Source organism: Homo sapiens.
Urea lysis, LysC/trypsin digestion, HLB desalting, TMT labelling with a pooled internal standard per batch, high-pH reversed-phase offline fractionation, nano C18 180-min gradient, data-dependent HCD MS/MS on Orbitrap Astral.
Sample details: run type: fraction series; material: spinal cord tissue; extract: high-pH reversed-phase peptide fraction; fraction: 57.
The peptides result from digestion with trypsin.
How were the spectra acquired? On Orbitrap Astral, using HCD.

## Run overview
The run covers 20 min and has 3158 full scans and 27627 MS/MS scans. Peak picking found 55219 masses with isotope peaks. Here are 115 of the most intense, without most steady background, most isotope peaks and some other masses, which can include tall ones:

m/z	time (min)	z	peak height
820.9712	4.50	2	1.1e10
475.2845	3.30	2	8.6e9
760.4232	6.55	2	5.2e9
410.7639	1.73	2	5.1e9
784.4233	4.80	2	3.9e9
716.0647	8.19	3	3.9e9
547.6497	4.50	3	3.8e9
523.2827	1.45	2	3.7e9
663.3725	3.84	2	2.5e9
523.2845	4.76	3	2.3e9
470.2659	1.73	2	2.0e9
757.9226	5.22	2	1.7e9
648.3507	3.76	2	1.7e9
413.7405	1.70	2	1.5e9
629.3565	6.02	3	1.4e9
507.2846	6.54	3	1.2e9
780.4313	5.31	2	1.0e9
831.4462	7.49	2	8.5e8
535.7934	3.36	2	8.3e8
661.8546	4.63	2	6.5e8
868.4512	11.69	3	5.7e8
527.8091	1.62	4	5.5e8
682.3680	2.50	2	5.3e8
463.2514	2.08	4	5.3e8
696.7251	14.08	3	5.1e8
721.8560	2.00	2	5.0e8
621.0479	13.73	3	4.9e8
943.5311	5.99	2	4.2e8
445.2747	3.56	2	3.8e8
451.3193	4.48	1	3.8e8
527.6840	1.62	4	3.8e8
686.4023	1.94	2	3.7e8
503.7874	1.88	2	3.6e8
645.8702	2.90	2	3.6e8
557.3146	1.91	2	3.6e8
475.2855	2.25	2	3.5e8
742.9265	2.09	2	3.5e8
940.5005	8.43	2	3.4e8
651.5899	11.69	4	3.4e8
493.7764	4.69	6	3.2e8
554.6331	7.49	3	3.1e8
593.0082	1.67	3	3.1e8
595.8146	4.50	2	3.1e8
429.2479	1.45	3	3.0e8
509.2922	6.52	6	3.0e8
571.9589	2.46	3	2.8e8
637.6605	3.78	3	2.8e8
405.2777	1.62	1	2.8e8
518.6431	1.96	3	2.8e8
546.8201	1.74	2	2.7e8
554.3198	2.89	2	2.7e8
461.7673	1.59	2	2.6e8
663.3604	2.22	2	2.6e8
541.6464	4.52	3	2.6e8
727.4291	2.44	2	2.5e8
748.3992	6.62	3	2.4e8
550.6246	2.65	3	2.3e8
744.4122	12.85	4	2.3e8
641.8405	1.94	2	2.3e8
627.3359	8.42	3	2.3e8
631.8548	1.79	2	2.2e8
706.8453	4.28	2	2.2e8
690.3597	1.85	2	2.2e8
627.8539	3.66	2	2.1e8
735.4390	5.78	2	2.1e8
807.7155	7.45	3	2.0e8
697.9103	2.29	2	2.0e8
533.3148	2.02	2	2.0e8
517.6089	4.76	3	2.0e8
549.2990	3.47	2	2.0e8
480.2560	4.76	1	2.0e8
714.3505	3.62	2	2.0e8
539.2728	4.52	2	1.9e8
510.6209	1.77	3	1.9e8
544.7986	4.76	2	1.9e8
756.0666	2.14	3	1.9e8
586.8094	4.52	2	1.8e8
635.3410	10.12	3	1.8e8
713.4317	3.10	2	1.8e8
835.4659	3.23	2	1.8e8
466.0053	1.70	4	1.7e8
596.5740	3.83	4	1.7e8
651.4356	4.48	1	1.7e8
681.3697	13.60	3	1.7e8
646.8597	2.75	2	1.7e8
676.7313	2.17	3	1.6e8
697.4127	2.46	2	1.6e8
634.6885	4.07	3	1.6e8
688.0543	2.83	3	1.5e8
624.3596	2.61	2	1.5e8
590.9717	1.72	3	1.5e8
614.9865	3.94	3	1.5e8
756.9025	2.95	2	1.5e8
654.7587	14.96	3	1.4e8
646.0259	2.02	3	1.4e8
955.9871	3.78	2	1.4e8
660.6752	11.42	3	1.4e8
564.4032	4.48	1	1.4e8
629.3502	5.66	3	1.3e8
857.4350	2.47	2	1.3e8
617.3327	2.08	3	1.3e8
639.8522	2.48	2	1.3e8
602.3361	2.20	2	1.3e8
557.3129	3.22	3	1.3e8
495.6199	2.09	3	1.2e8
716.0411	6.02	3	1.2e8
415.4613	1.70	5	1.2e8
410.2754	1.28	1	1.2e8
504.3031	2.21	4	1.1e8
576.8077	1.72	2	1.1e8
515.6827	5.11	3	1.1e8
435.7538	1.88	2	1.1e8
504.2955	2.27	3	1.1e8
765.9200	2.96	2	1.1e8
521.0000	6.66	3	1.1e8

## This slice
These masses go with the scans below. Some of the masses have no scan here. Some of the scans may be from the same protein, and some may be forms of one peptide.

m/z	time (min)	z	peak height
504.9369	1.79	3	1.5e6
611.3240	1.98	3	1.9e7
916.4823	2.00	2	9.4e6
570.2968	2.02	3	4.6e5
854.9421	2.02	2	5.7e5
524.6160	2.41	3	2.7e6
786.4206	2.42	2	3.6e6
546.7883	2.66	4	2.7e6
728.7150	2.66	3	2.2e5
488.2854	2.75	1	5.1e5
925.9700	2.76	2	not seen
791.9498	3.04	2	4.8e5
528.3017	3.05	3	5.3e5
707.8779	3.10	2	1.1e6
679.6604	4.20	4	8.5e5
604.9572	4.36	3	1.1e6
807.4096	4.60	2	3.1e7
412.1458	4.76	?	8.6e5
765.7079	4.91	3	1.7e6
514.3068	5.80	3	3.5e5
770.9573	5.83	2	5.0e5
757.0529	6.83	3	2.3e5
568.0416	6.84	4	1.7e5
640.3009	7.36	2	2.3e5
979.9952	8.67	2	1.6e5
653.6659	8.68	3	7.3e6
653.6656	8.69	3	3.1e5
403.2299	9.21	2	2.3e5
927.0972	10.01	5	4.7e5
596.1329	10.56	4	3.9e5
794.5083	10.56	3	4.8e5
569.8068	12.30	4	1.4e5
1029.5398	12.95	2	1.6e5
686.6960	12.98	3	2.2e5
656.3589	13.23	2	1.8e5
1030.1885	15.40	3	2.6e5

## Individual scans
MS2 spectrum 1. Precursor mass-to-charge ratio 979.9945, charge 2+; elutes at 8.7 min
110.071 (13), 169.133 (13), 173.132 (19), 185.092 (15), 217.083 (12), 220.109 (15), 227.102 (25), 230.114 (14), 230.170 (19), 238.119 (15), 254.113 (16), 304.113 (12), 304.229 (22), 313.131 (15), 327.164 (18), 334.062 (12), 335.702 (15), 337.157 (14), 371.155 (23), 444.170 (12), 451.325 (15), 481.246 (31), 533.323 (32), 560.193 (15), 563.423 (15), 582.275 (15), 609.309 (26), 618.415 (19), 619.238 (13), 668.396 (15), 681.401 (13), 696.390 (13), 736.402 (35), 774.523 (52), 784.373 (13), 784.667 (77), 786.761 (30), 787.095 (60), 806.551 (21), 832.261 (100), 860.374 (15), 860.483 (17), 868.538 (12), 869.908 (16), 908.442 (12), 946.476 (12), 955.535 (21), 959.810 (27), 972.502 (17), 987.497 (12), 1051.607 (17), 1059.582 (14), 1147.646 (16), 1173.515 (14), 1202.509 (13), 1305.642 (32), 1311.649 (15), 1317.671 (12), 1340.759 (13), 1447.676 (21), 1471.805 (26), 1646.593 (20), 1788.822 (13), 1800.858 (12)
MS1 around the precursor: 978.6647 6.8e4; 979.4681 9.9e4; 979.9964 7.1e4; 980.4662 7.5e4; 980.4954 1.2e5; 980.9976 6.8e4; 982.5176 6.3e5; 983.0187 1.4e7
Top hit: [Acetyl]-AASTDMAGLEESFRK[TMTpro]
Reliability: very likely
Source protein: Tubulin polymerization-promoting protein family member 3 (TPPP3, Q9BW30)
Ions assigned: 736.402 is y10++; 1471.805 is y10; 254.113 is b3-H2O; 185.092 is b2; 860.374 is b9; 451.325 is y1; 619.238 is b6; 1340.759 is y9

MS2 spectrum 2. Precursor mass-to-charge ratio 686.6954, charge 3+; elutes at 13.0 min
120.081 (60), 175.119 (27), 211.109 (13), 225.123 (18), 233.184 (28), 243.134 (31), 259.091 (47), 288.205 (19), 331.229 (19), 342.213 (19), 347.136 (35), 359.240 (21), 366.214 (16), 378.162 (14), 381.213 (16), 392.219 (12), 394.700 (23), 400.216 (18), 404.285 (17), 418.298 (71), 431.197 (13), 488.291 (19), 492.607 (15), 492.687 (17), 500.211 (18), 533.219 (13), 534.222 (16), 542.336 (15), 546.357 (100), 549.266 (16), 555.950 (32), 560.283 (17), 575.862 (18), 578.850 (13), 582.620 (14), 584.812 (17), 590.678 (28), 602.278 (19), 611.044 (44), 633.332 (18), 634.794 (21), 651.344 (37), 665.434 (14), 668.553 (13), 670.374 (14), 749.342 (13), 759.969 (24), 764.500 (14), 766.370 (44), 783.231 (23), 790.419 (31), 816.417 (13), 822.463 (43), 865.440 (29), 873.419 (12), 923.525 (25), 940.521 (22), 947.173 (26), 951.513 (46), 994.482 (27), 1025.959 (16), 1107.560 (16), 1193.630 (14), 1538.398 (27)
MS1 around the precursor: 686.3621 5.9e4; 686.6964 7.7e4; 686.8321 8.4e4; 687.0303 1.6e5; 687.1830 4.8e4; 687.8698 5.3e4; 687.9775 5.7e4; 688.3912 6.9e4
Top hit: [TMTpro]-LQFEELEVDYEAIR
Reliability: near certain
Source protein: Protein bicaudal D homolog 2 (BICD2, Q8TD16)
Ions assigned: 546.357 is b2; 418.298 is b1; 120.081 is F immonium; 259.091 is int. EE; 951.513 is b5; 766.370 is y6; 822.463 is b4; 651.344 is y5; 243.134 is int. EL; 865.440 is y7; 175.119 is y1; 994.482 is y8; 359.240 is y3; 288.205 is y2; 342.213 is y3-NH3; 225.123 is int. EL-H2O; 633.332 is y5-H2O; 1107.560 is y9; 534.222 is int. QFEE; 665.434 is a3; 378.162 is int. VDY; 1193.630 is b7; 749.342 is y6-NH3

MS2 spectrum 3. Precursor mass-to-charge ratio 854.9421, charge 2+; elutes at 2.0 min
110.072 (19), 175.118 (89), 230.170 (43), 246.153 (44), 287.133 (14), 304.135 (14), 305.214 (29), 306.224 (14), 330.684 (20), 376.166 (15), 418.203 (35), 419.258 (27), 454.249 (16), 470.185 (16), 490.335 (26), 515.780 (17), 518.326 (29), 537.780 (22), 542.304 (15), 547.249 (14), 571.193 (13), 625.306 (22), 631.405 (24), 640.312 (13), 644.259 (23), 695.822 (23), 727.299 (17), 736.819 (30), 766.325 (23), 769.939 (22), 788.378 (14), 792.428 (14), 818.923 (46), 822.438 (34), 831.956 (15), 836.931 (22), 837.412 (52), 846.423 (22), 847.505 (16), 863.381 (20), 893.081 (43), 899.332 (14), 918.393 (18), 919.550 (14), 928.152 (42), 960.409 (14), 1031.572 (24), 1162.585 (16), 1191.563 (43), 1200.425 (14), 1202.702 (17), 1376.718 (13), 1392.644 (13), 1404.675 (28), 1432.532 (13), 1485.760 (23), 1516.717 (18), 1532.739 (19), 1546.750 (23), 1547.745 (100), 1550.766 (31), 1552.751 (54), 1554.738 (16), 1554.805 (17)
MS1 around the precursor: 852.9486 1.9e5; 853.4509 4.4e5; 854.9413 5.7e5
Top hit: [TMTpro]-NVLTNTQSENER
Reliability: near certain
Source protein: Protein bicaudal D homolog 2 (BICD2, Q8TD16)
Ions assigned: 175.118 is y1; 1191.563 is y10; 418.203 is y3; 518.326 is b2; 305.214 is cleaved tag; 419.258 is b1; 490.335 is a2; 631.405 is b3; 846.423 is precursor-NH3++; 863.381 is y7; 960.409 is y8-NH3; 547.249 is y4; 287.133 is y2-NH3

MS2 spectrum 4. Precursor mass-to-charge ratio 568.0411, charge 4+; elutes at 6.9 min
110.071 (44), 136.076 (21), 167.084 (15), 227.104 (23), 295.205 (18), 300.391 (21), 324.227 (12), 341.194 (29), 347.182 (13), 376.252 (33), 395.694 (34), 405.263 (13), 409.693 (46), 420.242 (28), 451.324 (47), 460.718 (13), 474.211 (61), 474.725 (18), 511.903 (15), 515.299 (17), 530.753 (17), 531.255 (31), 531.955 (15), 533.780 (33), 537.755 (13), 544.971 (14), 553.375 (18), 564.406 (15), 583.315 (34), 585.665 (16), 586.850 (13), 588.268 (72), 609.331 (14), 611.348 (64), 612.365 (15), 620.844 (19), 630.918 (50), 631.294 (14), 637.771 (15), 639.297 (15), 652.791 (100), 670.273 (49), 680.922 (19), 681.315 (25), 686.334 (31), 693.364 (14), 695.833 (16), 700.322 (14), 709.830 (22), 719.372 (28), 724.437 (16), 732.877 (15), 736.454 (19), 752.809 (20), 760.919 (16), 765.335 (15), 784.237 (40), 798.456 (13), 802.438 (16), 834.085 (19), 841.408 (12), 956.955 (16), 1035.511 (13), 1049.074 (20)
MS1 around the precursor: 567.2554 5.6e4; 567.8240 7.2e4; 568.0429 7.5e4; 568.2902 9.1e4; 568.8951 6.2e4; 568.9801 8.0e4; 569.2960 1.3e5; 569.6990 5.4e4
Top hit: [TMTpro]-DTC[Carbamidomethyl]HELDELQLC[Carbamidomethyl]K[TMTpro]
Reliability: near certain
Source protein: Zinc finger MYND domain-containing protein 11 (ZMYND11, Q15326)
Ions assigned: 652.791 is b8++; 588.268 is b7++; 611.348 is y2; 474.211 is b5++; 451.324 is y1; 409.693 is b4++; 110.071 is H immonium; 420.242 is b1; 681.315 is b3; 530.753 is b6++; 724.437 is y3; 700.322 is b9-H2O++

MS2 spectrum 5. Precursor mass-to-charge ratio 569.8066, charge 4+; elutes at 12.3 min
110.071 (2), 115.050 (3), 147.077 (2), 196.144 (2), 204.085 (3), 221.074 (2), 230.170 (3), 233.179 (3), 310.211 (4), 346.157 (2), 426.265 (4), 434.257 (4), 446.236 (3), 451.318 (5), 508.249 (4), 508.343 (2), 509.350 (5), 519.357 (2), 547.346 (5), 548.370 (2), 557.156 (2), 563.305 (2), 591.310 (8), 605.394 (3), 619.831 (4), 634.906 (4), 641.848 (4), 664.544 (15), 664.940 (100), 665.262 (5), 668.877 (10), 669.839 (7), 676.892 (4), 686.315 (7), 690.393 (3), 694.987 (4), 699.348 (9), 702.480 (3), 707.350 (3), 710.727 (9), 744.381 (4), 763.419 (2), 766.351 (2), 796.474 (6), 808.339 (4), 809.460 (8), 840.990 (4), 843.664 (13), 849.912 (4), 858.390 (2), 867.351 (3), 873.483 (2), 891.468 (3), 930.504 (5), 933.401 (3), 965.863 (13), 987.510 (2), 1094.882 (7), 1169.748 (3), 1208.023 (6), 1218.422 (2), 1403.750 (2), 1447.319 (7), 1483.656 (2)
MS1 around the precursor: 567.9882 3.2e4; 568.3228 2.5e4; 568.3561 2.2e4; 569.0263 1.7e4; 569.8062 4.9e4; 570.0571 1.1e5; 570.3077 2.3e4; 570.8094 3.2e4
Top hit: [TMTpro]-ELSEQIQ[Deamidated]RALQLEEER
Reliability: long shot
Source protein: Ezrin (EZR, P15311), if the peptide is right
Ions assigned: 547.346 is b2; 434.257 is b1; 891.468 is b5; 763.419 is b4; 987.510 is y8; 563.305 is y9-H2O++

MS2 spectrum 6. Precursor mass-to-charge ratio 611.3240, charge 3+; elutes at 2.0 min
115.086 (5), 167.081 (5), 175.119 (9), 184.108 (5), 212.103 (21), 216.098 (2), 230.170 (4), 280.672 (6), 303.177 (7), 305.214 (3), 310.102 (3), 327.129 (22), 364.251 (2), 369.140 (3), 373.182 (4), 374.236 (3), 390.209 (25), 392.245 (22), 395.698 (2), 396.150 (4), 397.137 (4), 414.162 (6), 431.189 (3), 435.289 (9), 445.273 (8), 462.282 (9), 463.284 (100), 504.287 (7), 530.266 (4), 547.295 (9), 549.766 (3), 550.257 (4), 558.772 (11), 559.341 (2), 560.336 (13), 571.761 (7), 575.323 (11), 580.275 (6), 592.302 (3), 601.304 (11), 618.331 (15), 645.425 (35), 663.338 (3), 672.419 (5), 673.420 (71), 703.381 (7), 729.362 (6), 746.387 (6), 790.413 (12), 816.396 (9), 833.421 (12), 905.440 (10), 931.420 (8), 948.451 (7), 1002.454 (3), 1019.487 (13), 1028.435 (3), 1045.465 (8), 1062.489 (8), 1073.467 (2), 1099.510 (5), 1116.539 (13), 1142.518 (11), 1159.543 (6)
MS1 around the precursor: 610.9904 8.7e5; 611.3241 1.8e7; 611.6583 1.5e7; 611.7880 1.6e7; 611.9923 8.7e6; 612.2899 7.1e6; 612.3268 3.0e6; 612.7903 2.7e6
Top hit: [TMTpro]-SAPLPNDSQAR[Deamidated]SGAR
Reliability: very likely
Source protein: Phosphatidylinositol 5-phosphate 4-kinase type-2 alpha (PIP4K2A, P48426)
Ions assigned: 463.284 is b2; 673.420 is b4; 645.425 is a4; 390.209 is y4; 327.129 is int. PND; 392.245 is b1; 212.103 is int. PN; 618.331 is y6; 560.336 is b3; 833.421 is y8; 1142.518 is y11-NH3; 601.304 is y6-NH3; 175.119 is y1; 435.289 is a2; 547.295 is y5; 816.396 is y8-NH3; 445.273 is b2-H2O; 931.420 is y9-NH3; 1045.465 is y10-NH3; 1062.489 is y10; 948.451 is y9; 303.177 is y3; 571.761 is y11-NH3++; 1159.543 is y11; 580.275 is y11++; 746.387 is y7; 729.362 is y7-NH3; 414.162 is int. PNDS; 184.108 is int. PN-CO; 373.182 is y4-NH3; 530.266 is y5-NH3; 305.214 is cleaved tag; 216.098 is int. SQ; 364.251 is a1

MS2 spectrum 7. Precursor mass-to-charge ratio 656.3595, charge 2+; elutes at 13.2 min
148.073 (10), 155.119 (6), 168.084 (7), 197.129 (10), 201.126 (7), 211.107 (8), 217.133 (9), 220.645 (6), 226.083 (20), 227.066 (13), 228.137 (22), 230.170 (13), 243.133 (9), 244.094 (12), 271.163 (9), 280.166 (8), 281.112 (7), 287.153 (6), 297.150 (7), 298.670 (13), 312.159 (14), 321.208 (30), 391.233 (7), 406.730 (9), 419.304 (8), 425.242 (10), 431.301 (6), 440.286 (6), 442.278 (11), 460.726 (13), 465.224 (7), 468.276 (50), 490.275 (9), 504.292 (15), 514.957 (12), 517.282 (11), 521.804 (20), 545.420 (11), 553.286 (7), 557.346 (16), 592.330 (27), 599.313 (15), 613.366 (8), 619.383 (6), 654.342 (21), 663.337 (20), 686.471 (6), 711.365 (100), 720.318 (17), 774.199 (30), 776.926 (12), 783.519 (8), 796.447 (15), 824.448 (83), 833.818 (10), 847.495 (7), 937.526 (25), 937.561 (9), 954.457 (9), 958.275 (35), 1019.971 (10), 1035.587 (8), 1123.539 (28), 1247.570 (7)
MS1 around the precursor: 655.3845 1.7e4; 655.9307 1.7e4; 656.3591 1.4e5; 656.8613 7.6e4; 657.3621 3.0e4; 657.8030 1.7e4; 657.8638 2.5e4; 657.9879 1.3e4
Top hit: [TMTpro]-YQDILNEI
Reliability: very likely
Source protein: Ras GTPase-activating-like protein IQGAP2 (IQGAP2, Q13576)
Ions assigned: 711.365 is b3; 824.448 is b4; 468.276 is b1; 937.526 is b5; 796.447 is a4; 243.133 is y2-H2O; 440.286 is a1

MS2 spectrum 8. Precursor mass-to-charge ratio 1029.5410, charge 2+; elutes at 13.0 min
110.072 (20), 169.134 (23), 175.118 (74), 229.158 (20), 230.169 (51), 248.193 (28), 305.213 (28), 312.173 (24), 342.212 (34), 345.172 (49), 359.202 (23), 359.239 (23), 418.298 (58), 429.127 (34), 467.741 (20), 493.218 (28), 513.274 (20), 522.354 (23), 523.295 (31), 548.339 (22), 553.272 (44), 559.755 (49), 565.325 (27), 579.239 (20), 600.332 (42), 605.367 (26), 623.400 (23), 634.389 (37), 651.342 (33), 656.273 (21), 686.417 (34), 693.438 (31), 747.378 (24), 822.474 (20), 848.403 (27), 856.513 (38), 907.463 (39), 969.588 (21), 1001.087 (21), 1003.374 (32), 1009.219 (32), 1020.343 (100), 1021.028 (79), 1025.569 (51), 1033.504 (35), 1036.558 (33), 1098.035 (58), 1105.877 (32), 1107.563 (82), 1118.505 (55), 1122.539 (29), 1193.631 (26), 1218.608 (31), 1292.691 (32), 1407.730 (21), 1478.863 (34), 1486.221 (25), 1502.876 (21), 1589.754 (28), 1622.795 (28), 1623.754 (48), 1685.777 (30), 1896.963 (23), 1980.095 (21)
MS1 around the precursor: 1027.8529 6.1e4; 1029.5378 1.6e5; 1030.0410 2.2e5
The same neutral mass as scan 2, in a different charge state and at about the same time. The peaks in common include scan 2's b1, b4, b7, y1, y3, y5 and y9.
Top hit: [TMTpro]-LQFEELEVDYEAIR
Reliability: near certain
Source protein: Protein bicaudal D homolog 2 (BICD2, Q8TD16)
Ions assigned: 1107.563 is y9; 1021.028 is precursor-NH3++; 175.118 is y1; 418.298 is b1; 1623.754 is y13-NH3; 342.212 is y3-NH3; 651.342 is y5; 1292.691 is b8; 1218.608 is y10-H2O; 305.213 is cleaved tag; 848.403 is y7-NH3; 1193.631 is b7; 359.239 is y3; 1407.730 is b9; 822.474 is b4

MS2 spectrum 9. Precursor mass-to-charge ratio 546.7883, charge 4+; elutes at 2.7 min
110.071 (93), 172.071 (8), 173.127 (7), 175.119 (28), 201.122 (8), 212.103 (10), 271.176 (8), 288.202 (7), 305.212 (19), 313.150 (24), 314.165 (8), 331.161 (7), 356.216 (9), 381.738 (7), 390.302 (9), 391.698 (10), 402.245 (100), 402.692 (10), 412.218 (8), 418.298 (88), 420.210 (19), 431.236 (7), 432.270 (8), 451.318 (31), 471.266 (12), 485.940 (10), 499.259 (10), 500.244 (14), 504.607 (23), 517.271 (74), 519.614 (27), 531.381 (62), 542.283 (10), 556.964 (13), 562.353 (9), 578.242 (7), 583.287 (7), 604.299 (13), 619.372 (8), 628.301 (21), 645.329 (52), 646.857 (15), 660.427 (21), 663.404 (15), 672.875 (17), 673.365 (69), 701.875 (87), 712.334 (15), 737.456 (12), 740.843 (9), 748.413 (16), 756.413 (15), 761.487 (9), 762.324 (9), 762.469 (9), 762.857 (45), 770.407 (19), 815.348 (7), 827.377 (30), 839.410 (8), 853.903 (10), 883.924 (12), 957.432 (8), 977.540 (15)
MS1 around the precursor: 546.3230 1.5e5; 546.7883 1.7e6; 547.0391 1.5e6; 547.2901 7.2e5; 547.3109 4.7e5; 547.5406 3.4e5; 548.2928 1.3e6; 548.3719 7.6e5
Top hit: [TMTpro]-LLETTDRPDGHQN[Deamidated]NLR
Reliability: very likely
Source protein: Importin subunit beta-1 (KPNB1, Q14974)
Ions assigned: 402.245 is y3; 110.071 is H immonium; 418.298 is b1; 701.875 is b10++; 517.271 is y4; 673.365 is b9++; 531.381 is b2; 645.329 is y5; 762.857 is y13++; 827.377 is y14++; 175.119 is y1; 660.427 is b3; 628.301 is y5-NH3; 305.212 is cleaved tag; 770.407 is b11++; 420.210 is y7++; 712.334 is y12++; 977.540 is b6; 500.244 is y4-NH3; 604.299 is y10++; 883.924 is y15++; 542.283 is precursor-H2O++++; 499.259 is y4-H2O; 391.698 is y6++; 390.302 is a1; 271.176 is y2-NH3; 839.410 is y7; 288.202 is y2

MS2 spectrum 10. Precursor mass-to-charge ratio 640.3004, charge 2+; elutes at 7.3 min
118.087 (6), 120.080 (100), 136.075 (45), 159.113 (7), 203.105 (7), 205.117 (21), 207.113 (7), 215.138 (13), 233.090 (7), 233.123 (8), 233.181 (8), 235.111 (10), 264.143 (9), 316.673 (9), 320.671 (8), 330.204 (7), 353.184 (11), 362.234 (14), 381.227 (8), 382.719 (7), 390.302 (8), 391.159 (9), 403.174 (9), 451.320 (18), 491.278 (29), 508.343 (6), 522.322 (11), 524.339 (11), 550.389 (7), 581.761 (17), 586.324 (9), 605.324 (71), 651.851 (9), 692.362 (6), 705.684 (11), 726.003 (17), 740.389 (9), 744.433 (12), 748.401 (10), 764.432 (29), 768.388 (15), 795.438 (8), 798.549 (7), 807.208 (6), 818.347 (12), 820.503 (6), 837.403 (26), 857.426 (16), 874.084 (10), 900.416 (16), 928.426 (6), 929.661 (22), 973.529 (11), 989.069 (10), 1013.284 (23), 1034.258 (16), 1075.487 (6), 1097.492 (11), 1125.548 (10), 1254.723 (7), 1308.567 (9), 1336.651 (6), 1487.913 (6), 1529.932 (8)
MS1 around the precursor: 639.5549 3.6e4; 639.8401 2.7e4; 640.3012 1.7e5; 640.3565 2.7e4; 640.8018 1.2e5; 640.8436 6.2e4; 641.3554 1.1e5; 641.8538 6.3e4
Top hit: [TMTpro]-GENYC[Carbamidomethyl]FSV
Reliability: near certain
Source protein: Tissue factor (F3, P13726)
Ions assigned: 120.080 is F immonium; 605.324 is b3; 136.075 is Y immonium; 491.278 is b2; 205.117 is y2; 768.388 is b4; 362.234 is b1; 740.389 is a4; 928.426 is b5; 1075.487 is b6; 118.087 is y1

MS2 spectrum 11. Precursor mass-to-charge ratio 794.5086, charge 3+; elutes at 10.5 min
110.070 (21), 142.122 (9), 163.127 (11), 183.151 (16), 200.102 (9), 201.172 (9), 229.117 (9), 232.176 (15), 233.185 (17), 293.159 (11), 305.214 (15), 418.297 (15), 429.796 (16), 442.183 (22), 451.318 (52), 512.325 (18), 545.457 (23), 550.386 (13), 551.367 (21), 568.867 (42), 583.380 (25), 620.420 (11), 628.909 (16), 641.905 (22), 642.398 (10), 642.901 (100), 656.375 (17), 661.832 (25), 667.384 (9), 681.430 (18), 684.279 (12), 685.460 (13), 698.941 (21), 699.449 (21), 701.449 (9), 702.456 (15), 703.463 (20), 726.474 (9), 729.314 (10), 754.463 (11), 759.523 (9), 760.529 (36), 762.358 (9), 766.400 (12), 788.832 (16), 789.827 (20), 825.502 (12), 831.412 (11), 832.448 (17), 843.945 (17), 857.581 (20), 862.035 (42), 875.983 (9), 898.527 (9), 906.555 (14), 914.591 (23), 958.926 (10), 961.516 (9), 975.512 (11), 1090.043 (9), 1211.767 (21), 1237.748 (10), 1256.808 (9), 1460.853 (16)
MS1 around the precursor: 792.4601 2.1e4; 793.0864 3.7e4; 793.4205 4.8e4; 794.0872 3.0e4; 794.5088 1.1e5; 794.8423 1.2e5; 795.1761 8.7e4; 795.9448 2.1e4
Top hit: [TMTpro]-K[TMTpro]QGTIFLAGPPLVK[TMTpro]
Reliability: near certain
Source protein: Methylcrotonoyl-CoA carboxylase beta chain, mitochondrial (MCCC2, Q9HCC0)
Ions assigned: 451.318 is y1; 568.867 is b5++; 760.529 is y4; 914.591 is y6; 699.449 is b7++ isotope; 698.941 is b7++; 857.581 is y5; 512.325 is b4++; 788.832 is precursor-NH3+++; 305.214 is cleaved tag; 550.386 is y2; 754.463 is b9-NH3++; 642.398 is b6++

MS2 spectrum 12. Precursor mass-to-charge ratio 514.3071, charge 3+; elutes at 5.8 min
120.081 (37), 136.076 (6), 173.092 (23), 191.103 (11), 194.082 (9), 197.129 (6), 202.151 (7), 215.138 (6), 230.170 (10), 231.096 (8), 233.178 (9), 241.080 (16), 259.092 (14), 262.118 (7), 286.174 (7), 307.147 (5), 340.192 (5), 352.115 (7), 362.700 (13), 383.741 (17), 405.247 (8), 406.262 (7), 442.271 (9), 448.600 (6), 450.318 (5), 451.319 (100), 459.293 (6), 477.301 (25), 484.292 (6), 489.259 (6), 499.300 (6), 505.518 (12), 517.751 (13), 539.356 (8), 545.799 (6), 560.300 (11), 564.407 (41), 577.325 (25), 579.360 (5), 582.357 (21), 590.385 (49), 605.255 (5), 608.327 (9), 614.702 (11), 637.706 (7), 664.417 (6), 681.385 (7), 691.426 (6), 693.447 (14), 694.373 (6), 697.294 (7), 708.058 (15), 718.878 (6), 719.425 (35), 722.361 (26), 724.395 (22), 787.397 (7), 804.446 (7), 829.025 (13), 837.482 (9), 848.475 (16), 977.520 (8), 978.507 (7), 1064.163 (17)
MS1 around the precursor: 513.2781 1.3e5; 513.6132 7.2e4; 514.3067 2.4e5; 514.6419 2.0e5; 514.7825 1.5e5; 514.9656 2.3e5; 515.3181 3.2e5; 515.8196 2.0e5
Top hit: [TMTpro]-TALEEEIK[TMTpro]
Reliability: near certain
Source protein: Ras GTPase-activating-like protein IQGAP2 (IQGAP2, Q13576)
Ions assigned: 451.319 is y1; 590.385 is b3; 564.407 is y2; 719.425 is b4; 477.301 is b2; 848.475 is b5; 693.447 is y3; 977.520 is b6; 406.262 is b1; 459.293 is b2-H2O

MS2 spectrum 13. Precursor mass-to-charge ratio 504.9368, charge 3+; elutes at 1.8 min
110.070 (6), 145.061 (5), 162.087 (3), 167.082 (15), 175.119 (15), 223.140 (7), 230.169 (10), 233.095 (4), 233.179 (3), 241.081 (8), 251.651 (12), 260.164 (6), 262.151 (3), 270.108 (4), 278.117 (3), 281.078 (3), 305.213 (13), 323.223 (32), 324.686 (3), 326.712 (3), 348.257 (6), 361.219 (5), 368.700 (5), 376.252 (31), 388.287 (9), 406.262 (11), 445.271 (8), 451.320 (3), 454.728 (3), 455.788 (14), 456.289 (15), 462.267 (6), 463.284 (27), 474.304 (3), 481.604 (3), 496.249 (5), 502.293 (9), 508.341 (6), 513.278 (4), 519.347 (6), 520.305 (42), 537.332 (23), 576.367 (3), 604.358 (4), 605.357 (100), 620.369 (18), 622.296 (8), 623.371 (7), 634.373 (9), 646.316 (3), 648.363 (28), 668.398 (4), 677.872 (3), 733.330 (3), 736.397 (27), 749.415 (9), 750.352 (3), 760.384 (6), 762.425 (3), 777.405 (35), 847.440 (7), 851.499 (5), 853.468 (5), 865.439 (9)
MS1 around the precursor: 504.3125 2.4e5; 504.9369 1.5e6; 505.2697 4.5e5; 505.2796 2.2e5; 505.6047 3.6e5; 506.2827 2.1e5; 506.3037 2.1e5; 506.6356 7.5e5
Top hit: [TMTpro]-ASGQEMN[Ammonia-loss]GK[TMTpro]
Reliability: likely
Source protein: Tubulin polymerization-promoting protein family member 3 (TPPP3, Q9BW30), if the peptide is right
Ions assigned: 605.357 is y3; 520.305 is b3; 777.405 is b5; 376.252 is b1; 648.363 is b4; 736.397 is y4; 463.284 is b2; 620.369 is a4; 305.213 is cleaved tag; 865.439 is y5; 749.415 is a5; 502.293 is b3-H2O; 445.271 is b2-H2O; 508.341 is y2; 348.257 is a1; 760.384 is b5-NH3; 368.700 is y4++; 145.061 is int. SG; 451.320 is y1

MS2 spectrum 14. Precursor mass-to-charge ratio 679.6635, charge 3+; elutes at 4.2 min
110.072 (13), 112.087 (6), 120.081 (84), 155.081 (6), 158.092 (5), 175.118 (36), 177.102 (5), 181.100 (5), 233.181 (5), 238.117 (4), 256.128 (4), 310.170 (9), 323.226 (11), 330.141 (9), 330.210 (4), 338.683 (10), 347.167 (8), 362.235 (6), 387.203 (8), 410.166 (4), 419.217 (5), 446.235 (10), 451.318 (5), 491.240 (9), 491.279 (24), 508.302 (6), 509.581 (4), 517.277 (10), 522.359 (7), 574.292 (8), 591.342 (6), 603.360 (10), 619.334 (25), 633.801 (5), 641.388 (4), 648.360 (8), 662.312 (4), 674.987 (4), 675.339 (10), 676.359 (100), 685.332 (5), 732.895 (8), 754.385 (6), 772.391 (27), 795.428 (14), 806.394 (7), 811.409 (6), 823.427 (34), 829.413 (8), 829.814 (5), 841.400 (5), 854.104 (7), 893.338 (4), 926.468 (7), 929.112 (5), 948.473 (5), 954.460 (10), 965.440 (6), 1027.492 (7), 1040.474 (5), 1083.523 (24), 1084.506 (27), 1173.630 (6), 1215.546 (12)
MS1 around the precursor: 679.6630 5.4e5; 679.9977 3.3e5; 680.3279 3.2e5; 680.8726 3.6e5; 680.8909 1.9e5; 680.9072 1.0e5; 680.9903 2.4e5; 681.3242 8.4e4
Top hit: [TMTpro]-GEQGFMGNT[Dehydrated]GPTGAVGDR
Reliability: very likely
Source protein: Collagen alpha-2(IV) chain (COL4A2, P08572)
Ions assigned: 676.359 is b4; 120.081 is F immonium; 175.118 is y1; 823.427 is b5; 772.391 is y8; 619.334 is b3; 491.279 is b2; 1083.523 is y12; 795.428 is a5; 954.460 is b6; 517.277 is y5; 446.235 is y4; 675.339 is y7; 330.141 is y3-NH3; 574.292 is y6; 829.413 is y9; 347.167 is y3; 648.360 is a4; 926.468 is a6; 806.394 is b5-NH3; 754.385 is y8-H2O; 591.342 is a3; 811.409 is y9-H2O; 362.235 is b1; 155.081 is int. GP; 112.087 is R-NH3 immonium; 158.092 is y1-NH3; 256.128 is int. GPT; 238.117 is int. T[Dehydrated]GP

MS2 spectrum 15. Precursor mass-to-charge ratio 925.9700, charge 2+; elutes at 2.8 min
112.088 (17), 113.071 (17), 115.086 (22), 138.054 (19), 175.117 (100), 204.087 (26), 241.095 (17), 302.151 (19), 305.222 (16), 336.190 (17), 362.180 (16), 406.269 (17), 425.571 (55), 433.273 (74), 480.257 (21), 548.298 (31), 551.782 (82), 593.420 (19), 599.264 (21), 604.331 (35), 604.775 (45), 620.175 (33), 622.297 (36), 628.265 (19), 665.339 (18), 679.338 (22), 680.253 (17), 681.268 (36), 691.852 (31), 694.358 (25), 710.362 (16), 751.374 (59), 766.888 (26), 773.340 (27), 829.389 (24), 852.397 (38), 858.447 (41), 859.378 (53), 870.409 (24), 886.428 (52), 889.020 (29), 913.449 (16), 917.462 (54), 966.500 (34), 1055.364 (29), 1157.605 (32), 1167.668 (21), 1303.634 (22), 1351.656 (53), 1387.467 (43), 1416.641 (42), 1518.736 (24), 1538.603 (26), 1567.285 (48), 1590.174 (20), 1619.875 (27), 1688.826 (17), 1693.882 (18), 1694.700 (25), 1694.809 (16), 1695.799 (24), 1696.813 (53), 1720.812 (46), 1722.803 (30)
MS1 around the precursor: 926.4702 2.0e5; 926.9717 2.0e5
Top hit: [TMTpro]-QDSNHTIGVEFGSR
Reliability: near certain
Source protein: Ras-related protein Rab-4B (RAB4B, P61018)
Ions assigned: 175.117 is y1; 551.782 is y10++; 433.273 is b1; 751.374 is y7; 917.462 is precursor-NH3++; 886.428 is b5; 1157.605 is b8; 548.298 is b2; 766.888 is b11++; 694.358 is y6; 1303.634 is y12; 302.151 is y3-NH3; 112.088 is R-NH3 immonium

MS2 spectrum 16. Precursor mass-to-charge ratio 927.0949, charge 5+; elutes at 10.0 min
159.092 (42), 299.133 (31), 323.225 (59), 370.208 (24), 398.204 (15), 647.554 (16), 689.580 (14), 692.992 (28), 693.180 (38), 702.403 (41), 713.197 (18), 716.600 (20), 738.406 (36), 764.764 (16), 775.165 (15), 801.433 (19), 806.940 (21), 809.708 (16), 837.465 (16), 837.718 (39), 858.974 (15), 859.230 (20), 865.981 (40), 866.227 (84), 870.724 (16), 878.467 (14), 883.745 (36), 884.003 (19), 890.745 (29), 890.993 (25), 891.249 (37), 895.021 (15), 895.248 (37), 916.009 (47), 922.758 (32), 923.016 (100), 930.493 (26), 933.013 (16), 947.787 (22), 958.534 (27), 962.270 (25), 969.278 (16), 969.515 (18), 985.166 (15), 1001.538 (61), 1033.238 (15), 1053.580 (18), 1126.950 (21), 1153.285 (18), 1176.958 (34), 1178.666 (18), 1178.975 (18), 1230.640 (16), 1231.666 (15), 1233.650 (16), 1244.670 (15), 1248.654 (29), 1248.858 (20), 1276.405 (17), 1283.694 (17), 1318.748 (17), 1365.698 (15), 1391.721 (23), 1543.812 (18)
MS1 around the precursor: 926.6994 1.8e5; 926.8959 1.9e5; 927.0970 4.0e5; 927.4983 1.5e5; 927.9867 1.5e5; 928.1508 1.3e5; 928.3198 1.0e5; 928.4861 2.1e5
Top hit: no peptide assigned

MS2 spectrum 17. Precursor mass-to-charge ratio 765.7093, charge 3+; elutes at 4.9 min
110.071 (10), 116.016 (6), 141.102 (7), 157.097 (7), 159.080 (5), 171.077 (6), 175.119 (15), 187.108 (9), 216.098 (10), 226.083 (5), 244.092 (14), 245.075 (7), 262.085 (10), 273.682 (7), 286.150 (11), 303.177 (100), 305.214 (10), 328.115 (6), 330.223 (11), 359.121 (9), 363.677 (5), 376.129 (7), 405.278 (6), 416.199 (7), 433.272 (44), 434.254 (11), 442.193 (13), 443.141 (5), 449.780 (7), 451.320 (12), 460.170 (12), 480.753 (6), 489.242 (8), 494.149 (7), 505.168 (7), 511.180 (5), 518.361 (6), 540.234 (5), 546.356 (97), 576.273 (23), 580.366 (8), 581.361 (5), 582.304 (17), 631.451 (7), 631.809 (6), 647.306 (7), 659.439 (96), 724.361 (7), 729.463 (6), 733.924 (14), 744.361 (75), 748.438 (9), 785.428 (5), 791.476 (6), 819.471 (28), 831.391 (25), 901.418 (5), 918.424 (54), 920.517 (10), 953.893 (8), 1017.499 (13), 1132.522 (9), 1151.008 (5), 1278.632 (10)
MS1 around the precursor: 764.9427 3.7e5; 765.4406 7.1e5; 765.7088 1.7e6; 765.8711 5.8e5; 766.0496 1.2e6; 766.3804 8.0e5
Top hit: [TMTpro]-QLLC[Carbamidomethyl]TNEDVSSPASADQR
Reliability: near certain
Source protein: Sideroflexin-4 (SFXN4, Q6P4A7)
Ions assigned: 303.177 is y2; 546.356 is b2; 659.439 is b3; 744.361 is y7; 918.424 is y9; 433.272 is b1; 819.471 is b4; 831.391 is y8; 576.273 is y5; 175.119 is y1; 244.092 is int. NE; 1017.499 is y10; 442.193 is int. PASAD; 286.150 is y2-NH3; 1278.632 is b8; 262.085 is int. C[Carbamidomethyl]T; 305.214 is cleaved tag; 920.517 is b5; 216.098 is int. TN; 1132.522 is y11; 187.108 is int. VS; 359.121 is int. NED; 489.242 is y4; 631.451 is a3; 245.075 is int. ED; 416.199 is y8++; 376.129 is int. C[Carbamidomethyl]TN; 647.306 is y6; 505.168 is int. C[Carbamidomethyl]TNE; 518.361 is a2; 405.278 is a1; 791.476 is a4; 226.083 is int. NE-H2O; 363.677 is y7-H2O++

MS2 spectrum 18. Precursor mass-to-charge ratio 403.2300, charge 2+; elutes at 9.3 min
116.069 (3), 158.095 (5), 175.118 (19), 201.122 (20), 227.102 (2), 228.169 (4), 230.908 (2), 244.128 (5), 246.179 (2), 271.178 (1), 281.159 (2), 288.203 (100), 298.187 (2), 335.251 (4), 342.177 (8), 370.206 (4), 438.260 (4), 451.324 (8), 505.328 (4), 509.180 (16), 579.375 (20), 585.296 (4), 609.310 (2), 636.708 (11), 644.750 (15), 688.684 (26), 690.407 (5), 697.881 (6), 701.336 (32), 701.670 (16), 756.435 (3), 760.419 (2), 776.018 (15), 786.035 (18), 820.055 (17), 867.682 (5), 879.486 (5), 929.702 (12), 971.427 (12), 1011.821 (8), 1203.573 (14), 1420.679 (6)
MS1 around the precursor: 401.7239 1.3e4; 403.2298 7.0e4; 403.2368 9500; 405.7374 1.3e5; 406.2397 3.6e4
Top hit: no confident match

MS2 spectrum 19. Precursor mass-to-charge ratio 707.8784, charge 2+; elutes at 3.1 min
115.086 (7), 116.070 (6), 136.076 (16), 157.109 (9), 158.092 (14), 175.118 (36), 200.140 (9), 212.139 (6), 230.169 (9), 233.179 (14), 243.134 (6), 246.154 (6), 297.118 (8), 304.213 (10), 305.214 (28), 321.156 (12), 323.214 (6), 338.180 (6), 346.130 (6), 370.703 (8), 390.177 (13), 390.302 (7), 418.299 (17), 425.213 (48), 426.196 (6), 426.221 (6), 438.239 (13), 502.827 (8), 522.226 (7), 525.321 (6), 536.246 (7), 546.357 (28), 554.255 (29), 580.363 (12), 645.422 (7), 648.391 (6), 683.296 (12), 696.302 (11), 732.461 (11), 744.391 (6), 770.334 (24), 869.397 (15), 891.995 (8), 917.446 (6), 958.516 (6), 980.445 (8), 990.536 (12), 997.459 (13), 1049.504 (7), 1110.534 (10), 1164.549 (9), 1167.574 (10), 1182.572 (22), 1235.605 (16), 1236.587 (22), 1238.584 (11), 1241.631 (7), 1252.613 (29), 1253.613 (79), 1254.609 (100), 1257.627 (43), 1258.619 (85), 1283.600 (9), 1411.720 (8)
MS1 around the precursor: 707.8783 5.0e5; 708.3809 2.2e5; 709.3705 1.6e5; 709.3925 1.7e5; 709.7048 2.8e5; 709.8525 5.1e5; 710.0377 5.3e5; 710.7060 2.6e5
Top hit: [TMTpro]-IQVSEESYR
Reliability: near certain
Source protein: Adenylate cyclase type 9 (ADCY9, O60503)
Ions assigned: 425.213 is y3; 175.118 is y1; 554.255 is y4; 305.214 is cleaved tag; 546.357 is b2; 770.334 is y6; 418.299 is b1; 136.076 is Y immonium; 869.397 is y7; 158.092 is y1-NH3; 997.459 is y8; 990.536 is b6; 321.156 is y2-NH3; 683.296 is y5; 732.461 is b4; 157.109 is y1-H2O; 390.302 is a1; 645.422 is b3; 536.246 is y4-H2O; 338.180 is y2; 426.196 is y7-H2O++

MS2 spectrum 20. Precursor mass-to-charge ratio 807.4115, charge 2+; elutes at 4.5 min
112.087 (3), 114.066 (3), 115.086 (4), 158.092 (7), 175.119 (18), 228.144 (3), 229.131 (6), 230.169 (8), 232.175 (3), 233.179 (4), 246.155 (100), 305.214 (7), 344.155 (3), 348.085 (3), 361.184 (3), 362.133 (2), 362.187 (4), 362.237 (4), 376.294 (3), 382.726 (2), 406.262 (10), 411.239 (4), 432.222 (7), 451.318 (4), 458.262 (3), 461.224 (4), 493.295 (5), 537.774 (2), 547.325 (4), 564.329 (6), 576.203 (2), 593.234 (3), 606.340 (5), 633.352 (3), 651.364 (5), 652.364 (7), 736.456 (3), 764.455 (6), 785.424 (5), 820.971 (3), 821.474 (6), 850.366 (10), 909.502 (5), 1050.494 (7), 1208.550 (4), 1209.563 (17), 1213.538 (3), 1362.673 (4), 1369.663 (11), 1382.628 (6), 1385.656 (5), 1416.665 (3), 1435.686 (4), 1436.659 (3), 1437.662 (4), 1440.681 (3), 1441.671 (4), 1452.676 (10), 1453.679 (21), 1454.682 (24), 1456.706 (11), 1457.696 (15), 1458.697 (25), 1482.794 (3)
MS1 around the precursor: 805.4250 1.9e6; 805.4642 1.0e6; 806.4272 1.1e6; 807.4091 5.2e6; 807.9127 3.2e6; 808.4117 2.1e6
Top hit: unassigned

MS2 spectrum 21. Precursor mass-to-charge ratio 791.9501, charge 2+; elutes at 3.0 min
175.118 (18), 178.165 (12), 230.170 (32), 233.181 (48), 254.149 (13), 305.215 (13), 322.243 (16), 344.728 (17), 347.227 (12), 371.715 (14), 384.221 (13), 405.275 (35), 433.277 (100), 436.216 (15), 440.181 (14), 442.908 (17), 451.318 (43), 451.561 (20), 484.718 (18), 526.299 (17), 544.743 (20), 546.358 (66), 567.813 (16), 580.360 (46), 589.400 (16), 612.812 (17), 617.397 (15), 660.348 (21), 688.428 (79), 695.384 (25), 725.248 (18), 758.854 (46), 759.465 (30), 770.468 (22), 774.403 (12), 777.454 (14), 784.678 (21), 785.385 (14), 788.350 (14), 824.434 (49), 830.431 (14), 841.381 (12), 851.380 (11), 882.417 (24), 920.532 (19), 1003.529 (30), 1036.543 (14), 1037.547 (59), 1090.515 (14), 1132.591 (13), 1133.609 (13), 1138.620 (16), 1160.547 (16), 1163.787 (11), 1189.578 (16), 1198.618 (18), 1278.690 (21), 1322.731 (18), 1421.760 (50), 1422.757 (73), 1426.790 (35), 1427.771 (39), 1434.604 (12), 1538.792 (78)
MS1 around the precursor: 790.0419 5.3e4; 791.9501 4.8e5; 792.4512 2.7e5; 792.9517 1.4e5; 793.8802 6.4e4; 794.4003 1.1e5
Top hit: [TMTpro]-QLAAAEDEK[TMTpro]
Reliability: near certain
Source protein: Protein bicaudal D homolog 2 (BICD2, Q8TD16) (or a close relative)
Ions assigned: 433.277 is b1; 688.428 is b4; 546.358 is b2; 1037.547 is y7; 824.434 is y4; 580.360 is y2; 451.318 is y1; 405.275 is a1; 759.465 is b5; 1003.529 is b7; 695.384 is y3; 589.400 is a3; 617.397 is b3; 305.215 is cleaved tag; 1132.591 is b8; 1133.609 is y8-NH3

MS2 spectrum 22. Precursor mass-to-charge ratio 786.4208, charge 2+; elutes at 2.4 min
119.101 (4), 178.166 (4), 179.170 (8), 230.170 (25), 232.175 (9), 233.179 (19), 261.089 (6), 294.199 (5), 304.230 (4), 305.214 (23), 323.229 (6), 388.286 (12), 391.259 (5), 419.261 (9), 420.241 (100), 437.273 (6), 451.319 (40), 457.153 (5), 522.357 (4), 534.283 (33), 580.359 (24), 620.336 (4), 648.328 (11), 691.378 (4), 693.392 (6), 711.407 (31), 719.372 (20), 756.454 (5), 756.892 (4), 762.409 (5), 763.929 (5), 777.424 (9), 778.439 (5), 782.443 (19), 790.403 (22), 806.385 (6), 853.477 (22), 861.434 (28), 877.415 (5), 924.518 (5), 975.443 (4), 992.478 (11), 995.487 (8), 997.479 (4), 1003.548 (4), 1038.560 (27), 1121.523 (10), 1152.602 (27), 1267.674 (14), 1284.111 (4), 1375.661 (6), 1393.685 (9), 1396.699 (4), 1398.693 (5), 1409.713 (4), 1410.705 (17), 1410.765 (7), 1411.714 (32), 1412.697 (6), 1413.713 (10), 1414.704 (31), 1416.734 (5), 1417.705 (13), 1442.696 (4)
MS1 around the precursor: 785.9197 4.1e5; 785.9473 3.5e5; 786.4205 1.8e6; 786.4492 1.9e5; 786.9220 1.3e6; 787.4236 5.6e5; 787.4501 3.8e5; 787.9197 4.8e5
Top hit: [TMTpro]-N[Deamidated]NGGAAAMEK[TMTpro]
Reliability: very likely
Also possible: [TMTpro]-NN[Deamidated]GGAAAMEK[TMTpro] - long shot
Source protein: Phosphoserine aminotransferase (PSAT1, Q9Y617)
Ions assigned for the leading candidate: 420.241 is b1; 451.319 is y1; 534.283 is b2; 711.407 is y3; 861.434 is b7; 1152.602 is y9; 1038.560 is y8; 580.359 is y2; 305.214 is cleaved tag; 790.403 is b6; 853.477 is y5; 719.372 is b5; 782.443 is y4; 648.328 is b4; 992.478 is b8; 1121.523 is b9; 777.424 is precursor-H2O++; 693.392 is y3-H2O; 261.089 is int. ME; 762.409 is a6; 924.518 is y6; 975.443 is b8-NH3; 620.336 is a4

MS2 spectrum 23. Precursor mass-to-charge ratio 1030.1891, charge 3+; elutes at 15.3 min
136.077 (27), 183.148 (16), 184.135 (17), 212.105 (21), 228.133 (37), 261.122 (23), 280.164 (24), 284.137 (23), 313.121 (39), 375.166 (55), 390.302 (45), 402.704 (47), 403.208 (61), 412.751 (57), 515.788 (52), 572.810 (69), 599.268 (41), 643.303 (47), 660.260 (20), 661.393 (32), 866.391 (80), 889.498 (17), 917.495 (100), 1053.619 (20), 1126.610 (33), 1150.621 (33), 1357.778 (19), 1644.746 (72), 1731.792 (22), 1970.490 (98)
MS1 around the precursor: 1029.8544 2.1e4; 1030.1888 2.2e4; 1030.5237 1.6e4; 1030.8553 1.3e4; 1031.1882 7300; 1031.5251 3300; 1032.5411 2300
Top hit: [TMTpro]-ASEDPLLNLVSPLGC[Carbamidomethyl]EVDVEEGDLGR as its M+1 isotope
Reliability: toss-up
Source protein: Probable aminopeptidase NPEPL1 (NPEPL1, Q8NDH3), if the peptide is right
Ions assigned: 917.495 is b6; 866.391 is y16++; 1644.746 is y15; 1126.610 is b8-H2O; 1731.792 is y16; 889.498 is a6

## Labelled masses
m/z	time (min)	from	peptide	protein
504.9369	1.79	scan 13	[TMTpro]-ASGQEMN[Ammonia-loss]GK[TMTpro] (uncertain)	TPPP3, if the peptide is right
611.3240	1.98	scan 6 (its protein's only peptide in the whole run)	[TMTpro]-SAPLPNDSQAR[Deamidated]SGAR	PIP4K2A (rests on one peptide)
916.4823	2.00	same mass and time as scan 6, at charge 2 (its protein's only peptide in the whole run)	[TMTpro]-SAPLPNDSQAR[Deamidated]SGAR	PIP4K2A (rests on one peptide)
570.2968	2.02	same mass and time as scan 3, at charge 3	[TMTpro]-NVLTNTQSENER	BICD2
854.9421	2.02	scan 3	[TMTpro]-NVLTNTQSENER	BICD2
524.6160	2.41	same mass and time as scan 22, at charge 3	[TMTpro]-N[Deamidated]NGGAAAMEK[TMTpro] (site uncertain)	PSAT1
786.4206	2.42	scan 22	[TMTpro]-N[Deamidated]NGGAAAMEK[TMTpro] (site uncertain)	PSAT1
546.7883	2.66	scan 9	[TMTpro]-LLETTDRPDGHQN[Deamidated]NLR	KPNB1
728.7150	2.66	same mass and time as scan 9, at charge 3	[TMTpro]-LLETTDRPDGHQN[Deamidated]NLR	KPNB1
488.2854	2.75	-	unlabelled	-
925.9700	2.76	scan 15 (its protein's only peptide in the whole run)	[TMTpro]-QDSNHTIGVEFGSR	RAB4B (rests on one peptide)
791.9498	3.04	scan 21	[TMTpro]-QLAAAEDEK[TMTpro]	BICD2 (or a close relative)
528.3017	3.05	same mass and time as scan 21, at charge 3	[TMTpro]-QLAAAEDEK[TMTpro]	BICD2 (or a close relative)
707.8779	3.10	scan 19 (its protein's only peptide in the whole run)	[TMTpro]-IQVSEESYR	ADCY9 (rests on one peptide)
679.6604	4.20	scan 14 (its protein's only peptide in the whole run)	[TMTpro]-GEQGFMGNT[Dehydrated]GPTGAVGDR	COL4A2 (rests on one peptide)
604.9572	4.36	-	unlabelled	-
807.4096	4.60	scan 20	unlabelled	-
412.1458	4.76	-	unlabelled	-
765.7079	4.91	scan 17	[TMTpro]-QLLC[Carbamidomethyl]TNEDVSSPASADQR	SFXN4
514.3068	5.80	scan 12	[TMTpro]-TALEEEIK[TMTpro]	IQGAP2
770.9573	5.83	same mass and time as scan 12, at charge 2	[TMTpro]-TALEEEIK[TMTpro]	IQGAP2
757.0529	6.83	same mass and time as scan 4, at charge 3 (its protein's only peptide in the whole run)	[TMTpro]-DTC[Carbamidomethyl]HELDELQLC[Carbamidomethyl]K[TMTpro]	ZMYND11 (rests on one peptide)
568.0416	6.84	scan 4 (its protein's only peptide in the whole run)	[TMTpro]-DTC[Carbamidomethyl]HELDELQLC[Carbamidomethyl]K[TMTpro]	ZMYND11 (rests on one peptide)
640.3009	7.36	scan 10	[TMTpro]-GENYC[Carbamidomethyl]FSV	F3
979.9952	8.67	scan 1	[Acetyl]-AASTDMAGLEESFRK[TMTpro]	TPPP3
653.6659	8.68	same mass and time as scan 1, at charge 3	[Acetyl]-AASTDMAGLEESFRK[TMTpro]	TPPP3
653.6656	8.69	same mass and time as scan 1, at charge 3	[Acetyl]-AASTDMAGLEESFRK[TMTpro]	TPPP3
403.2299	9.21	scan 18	unlabelled	-
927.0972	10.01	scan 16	unlabelled	-
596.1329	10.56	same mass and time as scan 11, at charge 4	[TMTpro]-K[TMTpro]QGTIFLAGPPLVK[TMTpro]	MCCC2
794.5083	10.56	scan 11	[TMTpro]-K[TMTpro]QGTIFLAGPPLVK[TMTpro]	MCCC2
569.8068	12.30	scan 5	[TMTpro]-ELSEQIQ[Deamidated]RALQLEEER (only a guess)	EZR, if the peptide is right
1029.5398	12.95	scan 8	[TMTpro]-LQFEELEVDYEAIR	BICD2
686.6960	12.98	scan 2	[TMTpro]-LQFEELEVDYEAIR	BICD2
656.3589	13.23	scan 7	[TMTpro]-YQDILNEI	IQGAP2
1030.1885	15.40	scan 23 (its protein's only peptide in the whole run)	[TMTpro]-ASEDPLLNLVSPLGC[Carbamidomethyl]EVDVEEGDLGR as its M+1 isotope (uncertain)	NPEPL1, if the peptide is right (rests on one peptide)

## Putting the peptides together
- Scans 2, 3, 8 and 21: 3 peptides of Protein bicaudal D homolog 2 (BICD2, Q8TD16). These scans cover residues 59-72, 130-141 and 767-775 of its 824 residues. 1 of the peptides could also come from a close relative.
- Scans 7 and 12: 2 peptides of Ras GTPase-activating-like protein IQGAP2 (IQGAP2, Q13576). These scans cover residues 941-948 and 1393-1400 of its 1575 residues.